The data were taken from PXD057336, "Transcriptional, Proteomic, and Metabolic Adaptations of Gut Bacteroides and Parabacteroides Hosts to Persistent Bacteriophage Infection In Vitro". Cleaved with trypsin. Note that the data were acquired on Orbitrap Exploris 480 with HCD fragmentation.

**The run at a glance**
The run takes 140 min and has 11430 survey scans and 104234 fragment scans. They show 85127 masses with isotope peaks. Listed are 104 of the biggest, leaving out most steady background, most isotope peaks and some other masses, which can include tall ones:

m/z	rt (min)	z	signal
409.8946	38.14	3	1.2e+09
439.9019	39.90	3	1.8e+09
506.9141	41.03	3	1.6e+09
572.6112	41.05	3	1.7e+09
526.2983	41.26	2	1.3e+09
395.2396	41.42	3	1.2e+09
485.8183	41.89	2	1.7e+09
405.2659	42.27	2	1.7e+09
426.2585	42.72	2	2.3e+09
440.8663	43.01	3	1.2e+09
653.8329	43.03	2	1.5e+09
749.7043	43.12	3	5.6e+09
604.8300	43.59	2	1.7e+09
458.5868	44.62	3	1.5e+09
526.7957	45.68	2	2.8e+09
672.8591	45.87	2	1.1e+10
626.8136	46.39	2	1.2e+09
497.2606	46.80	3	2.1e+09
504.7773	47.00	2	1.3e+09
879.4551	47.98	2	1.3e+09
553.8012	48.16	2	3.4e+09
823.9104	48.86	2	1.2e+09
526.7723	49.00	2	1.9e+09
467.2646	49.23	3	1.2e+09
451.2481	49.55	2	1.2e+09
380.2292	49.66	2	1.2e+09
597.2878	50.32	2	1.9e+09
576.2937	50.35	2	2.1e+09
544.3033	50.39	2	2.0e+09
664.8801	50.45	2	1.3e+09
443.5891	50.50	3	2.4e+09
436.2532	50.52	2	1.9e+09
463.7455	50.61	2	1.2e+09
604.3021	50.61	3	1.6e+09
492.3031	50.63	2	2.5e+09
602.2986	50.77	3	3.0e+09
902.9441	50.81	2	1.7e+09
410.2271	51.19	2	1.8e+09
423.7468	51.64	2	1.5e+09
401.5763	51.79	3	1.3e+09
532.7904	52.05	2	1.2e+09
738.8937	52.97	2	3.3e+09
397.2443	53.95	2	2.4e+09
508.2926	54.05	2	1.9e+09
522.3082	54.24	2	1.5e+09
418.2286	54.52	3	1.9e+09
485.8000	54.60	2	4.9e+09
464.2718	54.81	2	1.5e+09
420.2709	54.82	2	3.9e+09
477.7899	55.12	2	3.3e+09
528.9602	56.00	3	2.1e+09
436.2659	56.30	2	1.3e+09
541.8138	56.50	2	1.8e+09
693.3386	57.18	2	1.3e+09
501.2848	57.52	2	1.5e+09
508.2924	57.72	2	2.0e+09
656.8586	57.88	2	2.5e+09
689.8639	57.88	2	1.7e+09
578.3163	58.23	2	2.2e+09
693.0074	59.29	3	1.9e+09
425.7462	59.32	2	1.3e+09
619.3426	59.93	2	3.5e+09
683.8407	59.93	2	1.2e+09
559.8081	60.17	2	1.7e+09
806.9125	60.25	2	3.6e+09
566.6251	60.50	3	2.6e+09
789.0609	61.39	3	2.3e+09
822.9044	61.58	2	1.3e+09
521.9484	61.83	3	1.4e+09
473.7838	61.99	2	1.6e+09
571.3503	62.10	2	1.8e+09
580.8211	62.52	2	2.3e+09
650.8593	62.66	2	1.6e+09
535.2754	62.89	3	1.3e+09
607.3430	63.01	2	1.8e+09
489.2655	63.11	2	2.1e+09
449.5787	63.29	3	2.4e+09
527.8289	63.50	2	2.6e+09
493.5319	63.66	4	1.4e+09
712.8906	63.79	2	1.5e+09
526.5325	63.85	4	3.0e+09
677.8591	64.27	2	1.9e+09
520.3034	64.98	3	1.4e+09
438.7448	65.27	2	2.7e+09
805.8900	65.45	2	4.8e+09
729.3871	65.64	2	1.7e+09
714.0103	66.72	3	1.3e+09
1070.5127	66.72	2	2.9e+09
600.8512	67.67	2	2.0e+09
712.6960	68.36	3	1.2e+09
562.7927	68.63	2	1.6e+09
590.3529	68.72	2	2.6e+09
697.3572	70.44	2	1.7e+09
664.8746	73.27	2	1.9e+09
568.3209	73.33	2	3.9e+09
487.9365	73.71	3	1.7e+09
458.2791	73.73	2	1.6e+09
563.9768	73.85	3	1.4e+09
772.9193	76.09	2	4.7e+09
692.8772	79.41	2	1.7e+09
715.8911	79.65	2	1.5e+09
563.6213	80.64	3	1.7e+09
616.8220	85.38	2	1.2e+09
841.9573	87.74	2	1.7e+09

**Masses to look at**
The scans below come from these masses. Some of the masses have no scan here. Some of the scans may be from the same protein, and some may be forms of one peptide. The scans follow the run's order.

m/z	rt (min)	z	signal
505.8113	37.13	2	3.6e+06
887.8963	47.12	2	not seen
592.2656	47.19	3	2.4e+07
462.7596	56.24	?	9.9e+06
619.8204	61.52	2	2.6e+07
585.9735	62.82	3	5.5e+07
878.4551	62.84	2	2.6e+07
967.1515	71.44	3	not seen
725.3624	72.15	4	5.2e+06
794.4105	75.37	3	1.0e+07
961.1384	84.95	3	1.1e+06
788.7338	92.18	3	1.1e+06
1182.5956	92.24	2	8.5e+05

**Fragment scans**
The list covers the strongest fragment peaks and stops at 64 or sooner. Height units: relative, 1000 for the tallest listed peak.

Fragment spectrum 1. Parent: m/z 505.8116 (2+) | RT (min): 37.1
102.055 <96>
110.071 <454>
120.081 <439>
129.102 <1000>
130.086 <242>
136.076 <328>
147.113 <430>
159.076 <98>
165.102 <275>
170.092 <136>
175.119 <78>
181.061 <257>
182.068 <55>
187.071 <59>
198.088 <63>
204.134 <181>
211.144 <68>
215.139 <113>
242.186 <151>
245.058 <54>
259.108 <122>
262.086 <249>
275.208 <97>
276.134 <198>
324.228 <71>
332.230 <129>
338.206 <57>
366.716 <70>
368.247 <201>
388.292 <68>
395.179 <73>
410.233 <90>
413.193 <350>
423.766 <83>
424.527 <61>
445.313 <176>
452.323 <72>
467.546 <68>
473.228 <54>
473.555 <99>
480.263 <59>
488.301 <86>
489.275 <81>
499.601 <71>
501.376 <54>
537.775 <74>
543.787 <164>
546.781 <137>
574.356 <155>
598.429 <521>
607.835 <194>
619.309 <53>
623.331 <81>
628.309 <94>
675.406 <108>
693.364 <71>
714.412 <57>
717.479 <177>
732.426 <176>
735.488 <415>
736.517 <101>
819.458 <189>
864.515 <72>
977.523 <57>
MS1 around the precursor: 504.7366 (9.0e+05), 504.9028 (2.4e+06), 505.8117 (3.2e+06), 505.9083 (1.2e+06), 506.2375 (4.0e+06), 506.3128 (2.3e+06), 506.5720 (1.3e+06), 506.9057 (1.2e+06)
Sequence: FQHPILKK (prob. 0.99)
What each peak is: 110.071 -> imm H, 120.081 -> imm F, 129.102 -> y1-H2O, 130.086 -> y1-NH3, 147.113 -> y1, 259.108 -> b2-NH3, 275.208 -> y2, 276.134 -> b2, 324.228 -> int(PIL), 368.247 -> y6 2+, 388.292 -> y3, 395.179 -> b3-H2O, 413.193 -> b3, 423.766 -> y7-NH3 2+, 452.323 -> int(PILK), 501.376 -> y4, 598.429 -> y5, 623.331 -> b5, 735.488 -> y6, 864.515 -> b7
Further peaks fit a co-eluting peptide: NM(+15.99)YNGTSGTELKGK (3+), giving 204.134 -> y2, 262.086 -> b2, 332.230 -> y3, 445.313 -> y4, 574.356 -> y5, 675.406 -> y6, 732.426 -> y7, 819.458 -> y8, 977.523 -> y10

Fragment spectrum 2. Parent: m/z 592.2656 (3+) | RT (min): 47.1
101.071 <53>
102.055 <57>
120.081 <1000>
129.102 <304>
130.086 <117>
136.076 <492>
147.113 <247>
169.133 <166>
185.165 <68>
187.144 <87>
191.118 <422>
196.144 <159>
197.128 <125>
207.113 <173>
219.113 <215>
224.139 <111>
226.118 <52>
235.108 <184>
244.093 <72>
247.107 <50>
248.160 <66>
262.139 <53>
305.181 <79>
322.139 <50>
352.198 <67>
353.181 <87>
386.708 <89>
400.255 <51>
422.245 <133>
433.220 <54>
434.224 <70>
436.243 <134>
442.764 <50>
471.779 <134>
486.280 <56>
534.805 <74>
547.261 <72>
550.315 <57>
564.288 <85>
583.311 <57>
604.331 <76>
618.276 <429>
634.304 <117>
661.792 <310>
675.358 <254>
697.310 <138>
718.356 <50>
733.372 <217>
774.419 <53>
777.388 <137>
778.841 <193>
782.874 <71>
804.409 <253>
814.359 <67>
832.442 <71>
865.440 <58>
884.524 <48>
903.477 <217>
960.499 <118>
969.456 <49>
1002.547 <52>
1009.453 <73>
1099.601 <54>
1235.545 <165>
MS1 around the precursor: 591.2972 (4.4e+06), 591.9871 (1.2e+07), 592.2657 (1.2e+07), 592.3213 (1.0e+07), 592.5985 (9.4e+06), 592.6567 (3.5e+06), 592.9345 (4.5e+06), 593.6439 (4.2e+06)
Sequence: FAYASPEEEKETMDK (prob. 0.99)
What each peak is: 102.055 -> imm E, 120.081 -> imm F, 129.102 -> y1-H2O, 130.086 -> y1-NH3, 136.076 -> imm Y, 147.113 -> y1, 191.118 -> a2, 207.113 -> int(AY-CO), 219.113 -> b2, 235.108 -> int(AY), 262.139 -> y2, 322.139 -> int(YAS), 618.276 -> y10 2+, 661.792 -> y11 2+, 697.310 -> y12 2+, 778.841 -> y13 2+, 814.359 -> y14 2+, 1009.453 -> y8, 1235.545 -> y10
Further peaks fit a co-eluting peptide: RFENKPVVAEAVESAK (3+), giving 305.181 -> y3, 433.220 -> b3, 434.224 -> y4, 547.261 -> b4, 604.331 -> y6, 675.358 -> b5, 733.372 -> y7, 804.409 -> y8, 903.477 -> y9, 1002.547 -> y10, 1099.601 -> y11

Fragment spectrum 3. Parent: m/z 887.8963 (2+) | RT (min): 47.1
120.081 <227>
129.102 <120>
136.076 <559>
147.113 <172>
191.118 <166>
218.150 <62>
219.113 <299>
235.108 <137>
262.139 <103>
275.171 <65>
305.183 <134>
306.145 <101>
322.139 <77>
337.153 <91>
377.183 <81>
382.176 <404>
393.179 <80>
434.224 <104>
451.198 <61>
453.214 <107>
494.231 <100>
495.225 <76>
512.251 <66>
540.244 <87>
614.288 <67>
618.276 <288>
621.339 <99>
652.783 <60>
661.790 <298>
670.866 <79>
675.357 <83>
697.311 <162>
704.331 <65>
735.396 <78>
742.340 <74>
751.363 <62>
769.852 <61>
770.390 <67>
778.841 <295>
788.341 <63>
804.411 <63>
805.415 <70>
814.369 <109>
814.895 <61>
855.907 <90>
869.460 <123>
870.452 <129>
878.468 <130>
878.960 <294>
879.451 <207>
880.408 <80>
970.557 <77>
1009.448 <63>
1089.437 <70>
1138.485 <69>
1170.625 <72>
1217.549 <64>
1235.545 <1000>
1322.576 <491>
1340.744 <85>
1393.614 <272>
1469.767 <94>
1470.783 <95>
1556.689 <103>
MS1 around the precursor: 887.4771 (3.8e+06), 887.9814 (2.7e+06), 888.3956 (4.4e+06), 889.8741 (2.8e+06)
The same neutral mass as scan 2, in a different charge state and at about the same time. Recurring here: that scan's y1, y2, y8, y10, y10 2+, y11 2+, y12 2+ and y13 2+.
Sequence: FAYASPEEEKETMDK (prob. 0.99)
What each peak is: 120.081 -> imm F, 129.102 -> y1-H2O, 136.076 -> imm Y, 147.113 -> y1, 191.118 -> a2, 219.113 -> b2, 235.108 -> int(AY), 262.139 -> y2, 306.145 -> int(AYA), 322.139 -> int(YAS), 382.176 -> b3, 393.179 -> y3, 453.214 -> b4, 494.231 -> y4, 512.251 -> a5, 540.244 -> b5, 618.276 -> y10 2+, 652.783 -> y11-H2O 2+, 661.790 -> y11 2+, 697.311 -> y12 2+, 751.363 -> y6, 778.841 -> y13 2+, 880.408 -> y7, 1009.448 -> y8, 1138.485 -> y9, 1235.545 -> y10, 1322.576 -> y11, 1393.614 -> y12, 1556.689 -> y13
Further peaks fit a co-eluting peptide: RFENKPVVAEAVESAK (2+), giving 218.150 -> y2, 305.183 -> y3, 434.224 -> y4, 675.357 -> b5, 804.411 -> y8, 1170.625 -> b10, 1469.767 -> b13, 1470.783 -> y14

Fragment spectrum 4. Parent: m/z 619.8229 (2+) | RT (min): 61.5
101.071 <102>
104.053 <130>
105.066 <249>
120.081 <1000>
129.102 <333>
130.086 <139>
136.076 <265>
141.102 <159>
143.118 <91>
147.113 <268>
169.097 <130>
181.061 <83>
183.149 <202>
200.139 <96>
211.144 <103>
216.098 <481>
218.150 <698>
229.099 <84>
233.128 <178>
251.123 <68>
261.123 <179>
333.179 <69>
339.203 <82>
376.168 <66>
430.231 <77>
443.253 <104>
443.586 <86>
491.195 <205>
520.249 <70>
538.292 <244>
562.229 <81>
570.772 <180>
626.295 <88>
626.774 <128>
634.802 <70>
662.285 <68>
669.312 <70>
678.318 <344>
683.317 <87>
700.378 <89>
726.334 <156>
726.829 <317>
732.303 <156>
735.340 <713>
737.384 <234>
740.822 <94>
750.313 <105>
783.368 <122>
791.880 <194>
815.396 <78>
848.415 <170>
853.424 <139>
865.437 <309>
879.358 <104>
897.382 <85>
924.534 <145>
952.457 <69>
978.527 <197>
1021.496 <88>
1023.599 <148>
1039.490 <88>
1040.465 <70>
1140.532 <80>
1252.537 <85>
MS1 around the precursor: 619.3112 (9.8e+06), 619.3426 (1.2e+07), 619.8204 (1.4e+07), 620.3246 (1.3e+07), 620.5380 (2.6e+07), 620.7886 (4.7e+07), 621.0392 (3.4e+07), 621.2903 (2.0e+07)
Sequence: YPIQGYALDAK (prob. 0.99)
What each peak is: 101.071 -> imm Q, 129.102 -> y1-H2O, 130.086 -> y1-NH3, 136.076 -> imm Y, 147.113 -> y1, 200.139 -> y2-H2O, 218.150 -> y2, 233.128 -> a2, 261.123 -> b2, 333.179 -> y3, 339.203 -> int(PIQ), 538.292 -> y10 2+, 737.384 -> y7, 848.415 -> y8-NH3, 865.437 -> y8, 978.527 -> y9, 1021.496 -> b9
Further peaks fit a co-eluting peptide: APMFDTSFINSQTSHDRNPDAK (4+), giving 169.097 -> b2, 430.231 -> y4, 562.229 -> b5, 700.378 -> y6, 750.313 -> b7, 815.396 -> y7, 897.382 -> b8, 952.457 -> y8, 1039.490 -> y9, 1140.532 -> y10

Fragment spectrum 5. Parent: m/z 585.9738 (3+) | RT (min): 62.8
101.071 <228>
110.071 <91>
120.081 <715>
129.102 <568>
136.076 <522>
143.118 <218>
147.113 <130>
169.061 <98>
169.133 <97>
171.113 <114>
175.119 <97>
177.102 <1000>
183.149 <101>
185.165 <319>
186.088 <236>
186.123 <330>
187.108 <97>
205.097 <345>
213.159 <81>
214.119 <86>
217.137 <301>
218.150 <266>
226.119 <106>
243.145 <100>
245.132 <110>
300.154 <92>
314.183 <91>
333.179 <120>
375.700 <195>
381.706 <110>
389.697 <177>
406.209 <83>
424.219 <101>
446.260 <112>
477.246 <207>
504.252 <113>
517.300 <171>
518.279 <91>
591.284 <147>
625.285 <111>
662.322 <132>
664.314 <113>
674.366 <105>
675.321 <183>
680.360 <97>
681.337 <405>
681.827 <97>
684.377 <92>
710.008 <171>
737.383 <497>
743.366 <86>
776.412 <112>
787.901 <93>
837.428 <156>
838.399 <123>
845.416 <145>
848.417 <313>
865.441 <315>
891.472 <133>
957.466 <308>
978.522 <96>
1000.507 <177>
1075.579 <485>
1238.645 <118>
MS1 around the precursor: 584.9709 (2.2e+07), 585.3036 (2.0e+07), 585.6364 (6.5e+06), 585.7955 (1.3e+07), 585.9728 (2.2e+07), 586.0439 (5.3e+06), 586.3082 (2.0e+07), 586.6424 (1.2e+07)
Against scan 4, this peptide measures about 517.27 Da heavier. Shared peaks include scan 4's y1, y2, y3, y7, y8 and y9.
Sequence: GFANKYPIQGYALDAK (prob. 0.99)
What each peak is: 101.071 -> imm Q, 120.081 -> imm F, 129.102 -> y1-H2O, 136.076 -> imm Y, 147.113 -> y1, 177.102 -> a2, 186.088 -> int(AN), 205.097 -> b2, 218.150 -> y2, 243.145 -> int(NK), 300.154 -> int(ALD), 314.183 -> int(ANK), 333.179 -> y3, 389.697 -> b7 2+, 406.209 -> int(NKY), 424.219 -> y8-H2O 2+, 446.260 -> y4, 477.246 -> int(ANKY), 517.300 -> y5, 664.314 -> b6-NH3, 680.360 -> y6, 681.337 -> b6, 737.383 -> y7, 776.412 -> y14 2+, 848.417 -> y8-NH3, 865.441 -> y8, 891.472 -> b8, 978.522 -> y9, 1075.579 -> y10, 1238.645 -> y11

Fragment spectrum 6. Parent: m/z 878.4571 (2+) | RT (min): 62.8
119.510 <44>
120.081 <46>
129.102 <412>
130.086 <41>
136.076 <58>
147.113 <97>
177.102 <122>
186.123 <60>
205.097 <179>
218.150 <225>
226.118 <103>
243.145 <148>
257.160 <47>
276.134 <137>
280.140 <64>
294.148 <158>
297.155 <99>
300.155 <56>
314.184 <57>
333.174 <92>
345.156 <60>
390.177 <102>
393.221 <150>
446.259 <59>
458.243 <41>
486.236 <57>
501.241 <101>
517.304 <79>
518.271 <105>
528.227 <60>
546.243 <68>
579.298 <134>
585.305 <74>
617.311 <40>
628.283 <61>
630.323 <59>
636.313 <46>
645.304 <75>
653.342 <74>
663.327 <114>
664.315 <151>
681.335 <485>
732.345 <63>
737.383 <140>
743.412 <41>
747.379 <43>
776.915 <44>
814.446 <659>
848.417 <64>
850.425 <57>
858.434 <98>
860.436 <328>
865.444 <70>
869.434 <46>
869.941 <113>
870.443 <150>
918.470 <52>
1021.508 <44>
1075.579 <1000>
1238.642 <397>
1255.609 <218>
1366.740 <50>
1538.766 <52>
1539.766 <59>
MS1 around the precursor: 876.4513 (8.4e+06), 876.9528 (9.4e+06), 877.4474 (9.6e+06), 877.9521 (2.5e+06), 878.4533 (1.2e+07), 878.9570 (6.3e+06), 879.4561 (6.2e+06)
The same neutral mass as scan 5, in a different charge state and at about the same time. Recurring here: scan 5's y1, y2, y3, y4, y7, y8, y10 and y11.
Sequence: GFANKYPIQGYALDAK (prob. 0.99)
What each peak is: 120.081 -> imm F, 129.102 -> y1-H2O, 130.086 -> y1-NH3, 136.076 -> imm Y, 147.113 -> y1, 177.102 -> a2, 205.097 -> b2, 218.150 -> y2, 243.145 -> int(NK), 276.134 -> b3, 300.155 -> int(ALD), 314.184 -> int(ANK), 333.174 -> y3, 390.177 -> b4, 446.259 -> y4, 501.241 -> b5-NH3, 518.271 -> b5, 630.323 -> int(PIQGYA), 653.342 -> a6, 663.327 -> b6-H2O, 664.315 -> b6-NH3, 681.335 -> b6, 737.383 -> y7, 848.417 -> y8-NH3, 865.444 -> y8, 869.941 -> p-NH3 2+, 870.443 -> p-NH3 2+ 13C, 1075.579 -> y10, 1238.642 -> y11, 1366.740 -> y12, 1538.766 -> b14, 1539.766 -> b14 13C

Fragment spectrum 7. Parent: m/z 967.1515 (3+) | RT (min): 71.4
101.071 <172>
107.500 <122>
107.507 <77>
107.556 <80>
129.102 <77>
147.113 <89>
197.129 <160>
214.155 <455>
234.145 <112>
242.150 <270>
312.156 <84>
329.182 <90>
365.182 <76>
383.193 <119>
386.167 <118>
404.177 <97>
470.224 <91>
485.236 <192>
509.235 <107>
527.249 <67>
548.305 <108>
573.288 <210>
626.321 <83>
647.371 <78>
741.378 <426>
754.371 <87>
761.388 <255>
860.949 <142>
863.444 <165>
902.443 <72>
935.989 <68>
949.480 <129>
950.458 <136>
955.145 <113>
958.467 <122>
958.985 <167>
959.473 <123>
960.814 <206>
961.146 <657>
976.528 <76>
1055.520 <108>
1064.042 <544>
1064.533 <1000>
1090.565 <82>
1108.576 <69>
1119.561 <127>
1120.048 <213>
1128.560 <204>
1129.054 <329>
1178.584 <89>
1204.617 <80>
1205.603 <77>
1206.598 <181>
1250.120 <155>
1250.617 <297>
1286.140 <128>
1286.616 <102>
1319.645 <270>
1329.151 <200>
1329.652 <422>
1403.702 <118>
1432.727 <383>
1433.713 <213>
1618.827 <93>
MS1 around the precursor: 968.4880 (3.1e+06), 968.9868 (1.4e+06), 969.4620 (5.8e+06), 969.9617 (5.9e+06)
Sequence: QLSASGVEPQVDNLNTHSFLPKEEMK via the M+1 peak (prob. 0.80)
What each peak is: 101.071 -> a1, 129.102 -> y1-H2O, 147.113 -> y1, 214.155 -> a2, 242.150 -> b2, 312.156 -> b3-NH3, 329.182 -> b3, 383.193 -> b4-NH3, 470.224 -> b5-NH3, 527.249 -> b6-NH3, 626.321 -> b7-NH3, 754.371 -> b8-H2O, 761.388 -> y6, 960.814 -> p-H2O 3+, 961.146 -> p-NH3 3+, 1055.520 -> y18-NH3 2+, 1064.042 -> y18 2+, 1090.565 -> y9-H2O, 1108.576 -> y9, 1119.561 -> y19-H2O 2+, 1120.048 -> y19-NH3 2+, 1128.560 -> y19 2+, 1129.054 -> y19 2+ 13C, 1206.598 -> y21 2+, 1250.120 -> y22 2+, 1250.617 -> y22 2+ 13C, 1329.151 -> y24 2+, 1329.652 -> y11-NH3

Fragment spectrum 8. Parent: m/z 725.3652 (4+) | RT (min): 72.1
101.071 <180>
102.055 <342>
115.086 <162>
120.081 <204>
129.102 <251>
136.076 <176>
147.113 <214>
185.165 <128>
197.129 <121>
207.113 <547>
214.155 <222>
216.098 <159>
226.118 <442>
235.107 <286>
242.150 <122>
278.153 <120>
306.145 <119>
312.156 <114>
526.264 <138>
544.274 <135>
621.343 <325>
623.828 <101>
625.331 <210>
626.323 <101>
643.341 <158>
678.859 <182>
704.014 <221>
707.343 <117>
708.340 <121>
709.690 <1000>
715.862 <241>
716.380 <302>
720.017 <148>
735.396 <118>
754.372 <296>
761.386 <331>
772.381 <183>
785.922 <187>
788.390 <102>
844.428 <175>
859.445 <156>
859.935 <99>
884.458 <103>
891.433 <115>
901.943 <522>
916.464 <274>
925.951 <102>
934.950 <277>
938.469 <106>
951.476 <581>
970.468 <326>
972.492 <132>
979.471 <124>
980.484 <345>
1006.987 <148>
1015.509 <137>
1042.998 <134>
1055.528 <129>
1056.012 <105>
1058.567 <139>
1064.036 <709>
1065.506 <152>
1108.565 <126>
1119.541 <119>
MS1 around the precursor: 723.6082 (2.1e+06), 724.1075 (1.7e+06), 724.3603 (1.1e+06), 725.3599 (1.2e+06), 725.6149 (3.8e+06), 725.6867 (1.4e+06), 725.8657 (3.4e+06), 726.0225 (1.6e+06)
Sequence: QLSASGVEPQVDNLNTHSFLPKEEMK (prob. 0.99)
What each peak is: 101.071 -> a1, 102.055 -> imm E, 120.081 -> imm F, 129.102 -> y1-H2O, 147.113 -> y1, 207.113 -> int(SF-CO), 214.155 -> a2, 216.098 -> int(NT), 226.118 -> int(PQ), 235.107 -> int(SF), 242.150 -> b2, 278.153 -> y2, 312.156 -> b3-NH3, 526.264 -> b6-H2O, 544.274 -> b6, 625.331 -> b7-H2O, 643.341 -> b7, 709.690 -> y18 3+, 754.372 -> b8-H2O, 761.386 -> y6, 772.381 -> b8, 844.428 -> y14 2+, 901.943 -> y15 2+, 951.476 -> y16 2+, 1006.987 -> y17-NH3 2+, 1015.509 -> y17 2+, 1055.528 -> y18-NH3 2+, 1064.036 -> y18 2+, 1108.565 -> y9, 1119.541 -> y19-H2O 2+

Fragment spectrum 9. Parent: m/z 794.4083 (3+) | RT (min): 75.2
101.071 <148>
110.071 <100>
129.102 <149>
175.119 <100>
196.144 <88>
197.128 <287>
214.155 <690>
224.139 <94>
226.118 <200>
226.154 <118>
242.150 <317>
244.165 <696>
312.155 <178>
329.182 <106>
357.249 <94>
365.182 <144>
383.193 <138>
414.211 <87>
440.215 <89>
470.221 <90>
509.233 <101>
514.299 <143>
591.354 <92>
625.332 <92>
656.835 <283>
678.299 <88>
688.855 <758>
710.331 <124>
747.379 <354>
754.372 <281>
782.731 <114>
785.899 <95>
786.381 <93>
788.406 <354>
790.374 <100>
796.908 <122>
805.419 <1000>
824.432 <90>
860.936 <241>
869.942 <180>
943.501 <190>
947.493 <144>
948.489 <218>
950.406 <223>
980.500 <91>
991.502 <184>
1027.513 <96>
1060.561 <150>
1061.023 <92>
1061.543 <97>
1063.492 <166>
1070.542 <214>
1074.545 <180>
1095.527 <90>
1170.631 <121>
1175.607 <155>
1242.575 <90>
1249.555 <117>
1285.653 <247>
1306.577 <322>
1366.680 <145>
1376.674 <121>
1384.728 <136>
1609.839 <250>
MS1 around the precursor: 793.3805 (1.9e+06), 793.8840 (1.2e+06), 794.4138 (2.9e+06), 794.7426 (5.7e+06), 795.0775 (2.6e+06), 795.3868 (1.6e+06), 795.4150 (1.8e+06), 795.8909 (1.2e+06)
Compared with scan 8, the neutral mass is about 517.23 Da lighter. The peaks in common include that scan's b2. Moved by the same mass, divided by the ion's charge: that scan's y6 to 244.165 (y2 here), y18 2+ to 805.419 (y14 2+ here).
Sequence: QLSASGVEPQVDNLNTHSFLPK (prob. 0.99)
What each peak is: 101.071 -> a1, 110.071 -> imm H, 129.102 -> y1-H2O, 214.155 -> a2, 224.139 -> b2-H2O, 226.118 -> int(PQ), 226.154 -> y2-H2O, 242.150 -> b2, 244.165 -> y2, 312.155 -> b3-NH3, 329.182 -> b3, 357.249 -> y3, 383.193 -> b4-NH3, 440.215 -> int(PQVD), 470.221 -> b5-NH3, 591.354 -> y5, 625.332 -> b7-H2O, 754.372 -> b8-H2O, 788.406 -> p-H2O 3+, 796.908 -> y14-NH3 2+, 805.419 -> y14 2+, 860.936 -> y15-H2O 2+, 869.942 -> y15 2+, 943.501 -> y8, 991.502 -> y18 2+, 1061.023 -> b20-NH3 2+, 1061.543 -> y20-H2O 2+, 1070.542 -> y20 2+, 1170.631 -> y10, 1285.653 -> y11, 1384.728 -> y12, 1609.839 -> y14
Further peaks fit a co-eluting peptide: IYHDLSIPGFAEAR (2+), giving 175.119 -> y1, 414.211 -> b3, 747.379 -> y7, 947.493 -> y9, 1175.607 -> y11

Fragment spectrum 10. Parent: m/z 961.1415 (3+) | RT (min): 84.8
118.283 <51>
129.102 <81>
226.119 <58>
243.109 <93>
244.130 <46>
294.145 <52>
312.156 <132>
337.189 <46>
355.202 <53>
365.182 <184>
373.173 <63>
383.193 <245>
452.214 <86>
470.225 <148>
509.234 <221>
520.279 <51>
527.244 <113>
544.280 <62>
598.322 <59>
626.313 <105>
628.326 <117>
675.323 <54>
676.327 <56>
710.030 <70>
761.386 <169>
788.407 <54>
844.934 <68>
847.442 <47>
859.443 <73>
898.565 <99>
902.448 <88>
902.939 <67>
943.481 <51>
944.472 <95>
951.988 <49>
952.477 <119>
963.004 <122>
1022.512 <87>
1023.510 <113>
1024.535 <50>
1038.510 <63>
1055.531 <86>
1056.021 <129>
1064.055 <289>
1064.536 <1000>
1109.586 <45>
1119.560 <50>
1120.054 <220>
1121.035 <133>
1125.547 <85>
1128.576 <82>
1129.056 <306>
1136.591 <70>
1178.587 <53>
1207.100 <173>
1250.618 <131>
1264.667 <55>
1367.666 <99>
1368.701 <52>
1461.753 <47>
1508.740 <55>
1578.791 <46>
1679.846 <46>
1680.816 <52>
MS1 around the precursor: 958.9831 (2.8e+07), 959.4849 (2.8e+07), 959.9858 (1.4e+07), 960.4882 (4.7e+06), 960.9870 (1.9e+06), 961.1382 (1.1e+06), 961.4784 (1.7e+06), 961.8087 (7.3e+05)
Against scan 8, this peptide measures about 17.03 Da lighter. Recurring here: scan 8's y6. Moved by the same mass: scan 8's b6 to 527.244, b7 to 626.313.
Sequence: (-17.03)-QLSASGVEPQVDNLNTHSFLPKEEMK (prob. 0.60)
What each peak is: 129.102 -> y1-H2O, 226.119 -> int(SGV-H2O), 244.130 -> int(SGV), 294.145 -> b3-H2O, 312.156 -> b3, 365.182 -> b4-H2O, 373.173 -> int(SGVE), 383.193 -> b4, 452.214 -> b5-H2O, 470.225 -> b5, 509.234 -> b6-H2O, 527.244 -> b6, 598.322 -> a7, 626.313 -> b7, 761.386 -> y6

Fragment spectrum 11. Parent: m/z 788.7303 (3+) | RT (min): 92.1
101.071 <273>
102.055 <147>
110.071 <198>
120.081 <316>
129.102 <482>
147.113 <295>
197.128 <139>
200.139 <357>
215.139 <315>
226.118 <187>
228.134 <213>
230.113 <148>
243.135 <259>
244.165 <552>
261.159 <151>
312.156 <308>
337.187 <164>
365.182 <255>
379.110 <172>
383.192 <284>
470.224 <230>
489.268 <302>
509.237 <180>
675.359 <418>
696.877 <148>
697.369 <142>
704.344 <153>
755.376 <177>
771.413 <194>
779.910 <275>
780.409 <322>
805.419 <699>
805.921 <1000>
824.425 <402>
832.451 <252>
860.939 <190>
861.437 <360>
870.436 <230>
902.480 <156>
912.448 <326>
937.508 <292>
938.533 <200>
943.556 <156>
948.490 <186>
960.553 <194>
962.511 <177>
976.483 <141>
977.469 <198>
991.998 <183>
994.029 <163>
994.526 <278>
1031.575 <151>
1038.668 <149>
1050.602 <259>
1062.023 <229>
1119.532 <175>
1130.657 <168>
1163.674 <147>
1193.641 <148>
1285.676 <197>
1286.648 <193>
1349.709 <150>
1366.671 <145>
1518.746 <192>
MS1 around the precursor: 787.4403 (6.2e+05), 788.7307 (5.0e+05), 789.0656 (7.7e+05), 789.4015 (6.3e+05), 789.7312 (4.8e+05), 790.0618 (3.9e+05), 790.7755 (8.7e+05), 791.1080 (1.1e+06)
Relative to scan 9, the neutral mass is about 17.03 Da lighter. Shared peaks include scan 9's y2 and y14 2+. Shifted by that mass: that scan's b3 to 312.156.
Sequence: (-17.03)-QLSASGVEPQVDNLNTHSFLPK (prob. 0.90)
What each peak is: 101.071 -> imm Q, 102.055 -> imm E, 110.071 -> imm H, 120.081 -> imm F, 129.102 -> y1-H2O, 147.113 -> y1, 197.128 -> a2, 244.165 -> y2, 312.156 -> b3, 365.182 -> b4-H2O, 383.192 -> b4, 470.224 -> b5, 509.237 -> b6-H2O, 805.419 -> y14 2+, 805.921 -> y14 2+ 13C, 860.939 -> y15-H2O 2+, 861.437 -> y15-H2O 2+ 13C, 1062.023 -> y20-NH3 2+

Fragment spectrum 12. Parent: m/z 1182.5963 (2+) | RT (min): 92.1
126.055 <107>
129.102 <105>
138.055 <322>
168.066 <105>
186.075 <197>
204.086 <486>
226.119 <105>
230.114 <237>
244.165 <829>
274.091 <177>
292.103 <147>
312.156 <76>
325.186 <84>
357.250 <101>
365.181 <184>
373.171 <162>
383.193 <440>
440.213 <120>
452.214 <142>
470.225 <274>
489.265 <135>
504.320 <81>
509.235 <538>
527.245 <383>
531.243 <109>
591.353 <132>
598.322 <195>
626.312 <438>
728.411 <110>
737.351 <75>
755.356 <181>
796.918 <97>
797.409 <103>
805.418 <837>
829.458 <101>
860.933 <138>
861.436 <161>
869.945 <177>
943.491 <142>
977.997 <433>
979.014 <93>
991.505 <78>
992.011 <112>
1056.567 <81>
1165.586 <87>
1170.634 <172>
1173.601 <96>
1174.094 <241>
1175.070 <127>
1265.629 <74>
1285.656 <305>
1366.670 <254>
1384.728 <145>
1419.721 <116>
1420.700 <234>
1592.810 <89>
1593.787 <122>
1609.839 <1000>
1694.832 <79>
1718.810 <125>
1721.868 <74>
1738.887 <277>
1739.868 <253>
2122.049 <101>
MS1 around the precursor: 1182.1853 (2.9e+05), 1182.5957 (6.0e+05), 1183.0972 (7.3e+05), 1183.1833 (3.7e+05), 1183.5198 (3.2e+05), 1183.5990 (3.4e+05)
Same neutral mass as scan 11, at another charge and at about the same time. Shared peaks include that scan's b3, b4, b5, y2 and y14 2+.
Sequence: (-17.03)-QLSASGVEPQVDNLNTHSFLPK (prob. 0.99)
What each peak is: 129.102 -> y1-H2O, 226.119 -> int(PQ), 244.165 -> y2, 312.156 -> b3, 325.186 -> int(PQV), 357.250 -> y3, 365.181 -> b4-H2O, 373.171 -> int(SGVE), 383.193 -> b4, 440.213 -> int(PQVD), 452.214 -> b5-H2O, 470.225 -> b5, 504.320 -> y4, 509.235 -> b6-H2O, 527.245 -> b6, 591.353 -> y5, 598.322 -> a7, 626.312 -> b7, 728.411 -> y6, 737.351 -> b8-H2O, 755.356 -> b8, 796.918 -> y14-NH3 2+, 805.418 -> y14 2+, 829.458 -> y7, 860.933 -> y15-H2O 2+, 861.436 -> y15-NH3 2+, 869.945 -> y15 2+, 943.491 -> y8, 991.505 -> y18 2+, 992.011 -> y18 2+ 13C, 1170.634 -> y10, 1173.601 -> p-H2O 2+, 1174.094 -> p-NH3 2+, 1285.656 -> y11, 1384.728 -> y12, 1592.810 -> y14-NH3, 1609.839 -> y14, 1721.868 -> y15-NH3, 1738.887 -> y15, 2122.049 -> y20-H2O

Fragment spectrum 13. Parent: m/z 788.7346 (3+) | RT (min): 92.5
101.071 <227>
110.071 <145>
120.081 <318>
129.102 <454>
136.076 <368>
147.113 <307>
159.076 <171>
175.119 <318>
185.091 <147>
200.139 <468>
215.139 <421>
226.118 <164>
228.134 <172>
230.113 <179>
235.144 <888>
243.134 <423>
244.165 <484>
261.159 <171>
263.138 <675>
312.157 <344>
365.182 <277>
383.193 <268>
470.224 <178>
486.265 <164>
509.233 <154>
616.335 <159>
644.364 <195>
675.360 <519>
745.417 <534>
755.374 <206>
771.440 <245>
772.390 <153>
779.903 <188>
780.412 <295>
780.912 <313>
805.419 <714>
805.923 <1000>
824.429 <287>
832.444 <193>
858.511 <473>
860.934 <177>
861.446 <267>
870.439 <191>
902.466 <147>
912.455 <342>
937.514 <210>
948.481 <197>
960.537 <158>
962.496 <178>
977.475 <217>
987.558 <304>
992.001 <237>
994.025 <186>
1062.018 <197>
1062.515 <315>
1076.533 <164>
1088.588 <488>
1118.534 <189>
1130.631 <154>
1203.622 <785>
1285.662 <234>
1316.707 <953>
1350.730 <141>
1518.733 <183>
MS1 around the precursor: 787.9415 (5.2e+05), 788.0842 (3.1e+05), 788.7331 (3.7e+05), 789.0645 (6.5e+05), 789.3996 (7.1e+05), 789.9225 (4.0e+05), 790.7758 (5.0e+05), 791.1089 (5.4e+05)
The same neutral mass as scan 12, in a different charge state and at about the same time. Shared peaks include that scan's b3, b4, b5, y2, y11 and y14 2+.
Sequence: (-17.03)-QLSASGVEPQVDNLNTHSFLPK (prob. 0.90)
What each peak is: 101.071 -> imm Q, 110.071 -> imm H, 120.081 -> imm F, 129.102 -> y1-H2O, 147.113 -> y1, 244.165 -> y2, 312.157 -> b3, 365.182 -> b4-H2O, 383.193 -> b4, 470.224 -> b5, 509.233 -> b6-H2O, 805.419 -> y14 2+, 805.923 -> y14 2+ 13C, 860.934 -> y15-H2O 2+, 1062.018 -> y20-NH3 2+, 1062.515 -> b11-NH3, 1285.662 -> y11

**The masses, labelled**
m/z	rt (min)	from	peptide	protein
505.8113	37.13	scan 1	FQHPILKK	Glycosyl hydrolase family 109 protein 1 (A0A6N2XHH7)
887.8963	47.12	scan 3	FAYASPEEEKETMDK	Glycosyl hydrolase family 109 protein 1 (A0A6N2XHH7)
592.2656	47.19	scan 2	FAYASPEEEKETMDK	Glycosyl hydrolase family 109 protein 1 (A0A6N2XHH7)
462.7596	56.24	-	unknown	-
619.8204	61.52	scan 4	YPIQGYALDAK	Glycosyl hydrolase family 109 protein 1 (A0A6N2XHH7)
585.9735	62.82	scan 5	GFANKYPIQGYALDAK	Glycosyl hydrolase family 109 protein 1 (A0A6N2XHH7)
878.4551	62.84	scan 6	GFANKYPIQGYALDAK	Glycosyl hydrolase family 109 protein 1 (A0A6N2XHH7)
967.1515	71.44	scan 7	QLSASGVEPQVDNLNTHSFLPKEEMK via the M+1 peak (uncertain)	Glycosyl hydrolase family 109 protein 1 (A0A6N2XHH7), if the peptide is right
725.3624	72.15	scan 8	QLSASGVEPQVDNLNTHSFLPKEEMK	Glycosyl hydrolase family 109 protein 1 (A0A6N2XHH7)
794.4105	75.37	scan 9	QLSASGVEPQVDNLNTHSFLPK	Glycosyl hydrolase family 109 protein 1 (A0A6N2XHH7)
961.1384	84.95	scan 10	(-17.03)-QLSASGVEPQVDNLNTHSFLPKEEMK (uncertain)	Glycosyl hydrolase family 109 protein 1 (A0A6N2XHH7), if the peptide is right
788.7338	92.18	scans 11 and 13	(-17.03)-QLSASGVEPQVDNLNTHSFLPK	Glycosyl hydrolase family 109 protein 1 (A0A6N2XHH7)
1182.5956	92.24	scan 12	(-17.03)-QLSASGVEPQVDNLNTHSFLPK	Glycosyl hydrolase family 109 protein 1 (A0A6N2XHH7)

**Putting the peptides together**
- Scans 1, 2, 3, 4, 5, 6, 8, 9, 11, 12 and 13: 6 peptides of Glycosyl hydrolase family 109 protein 1 (BILFYP9_04770, A0A6N2XHH7, Bacteroides intestinalis). These scans cover residues 347-388, 394-401 and 479-493 of its 510 residues. Scans 7 and 10 may belong here too.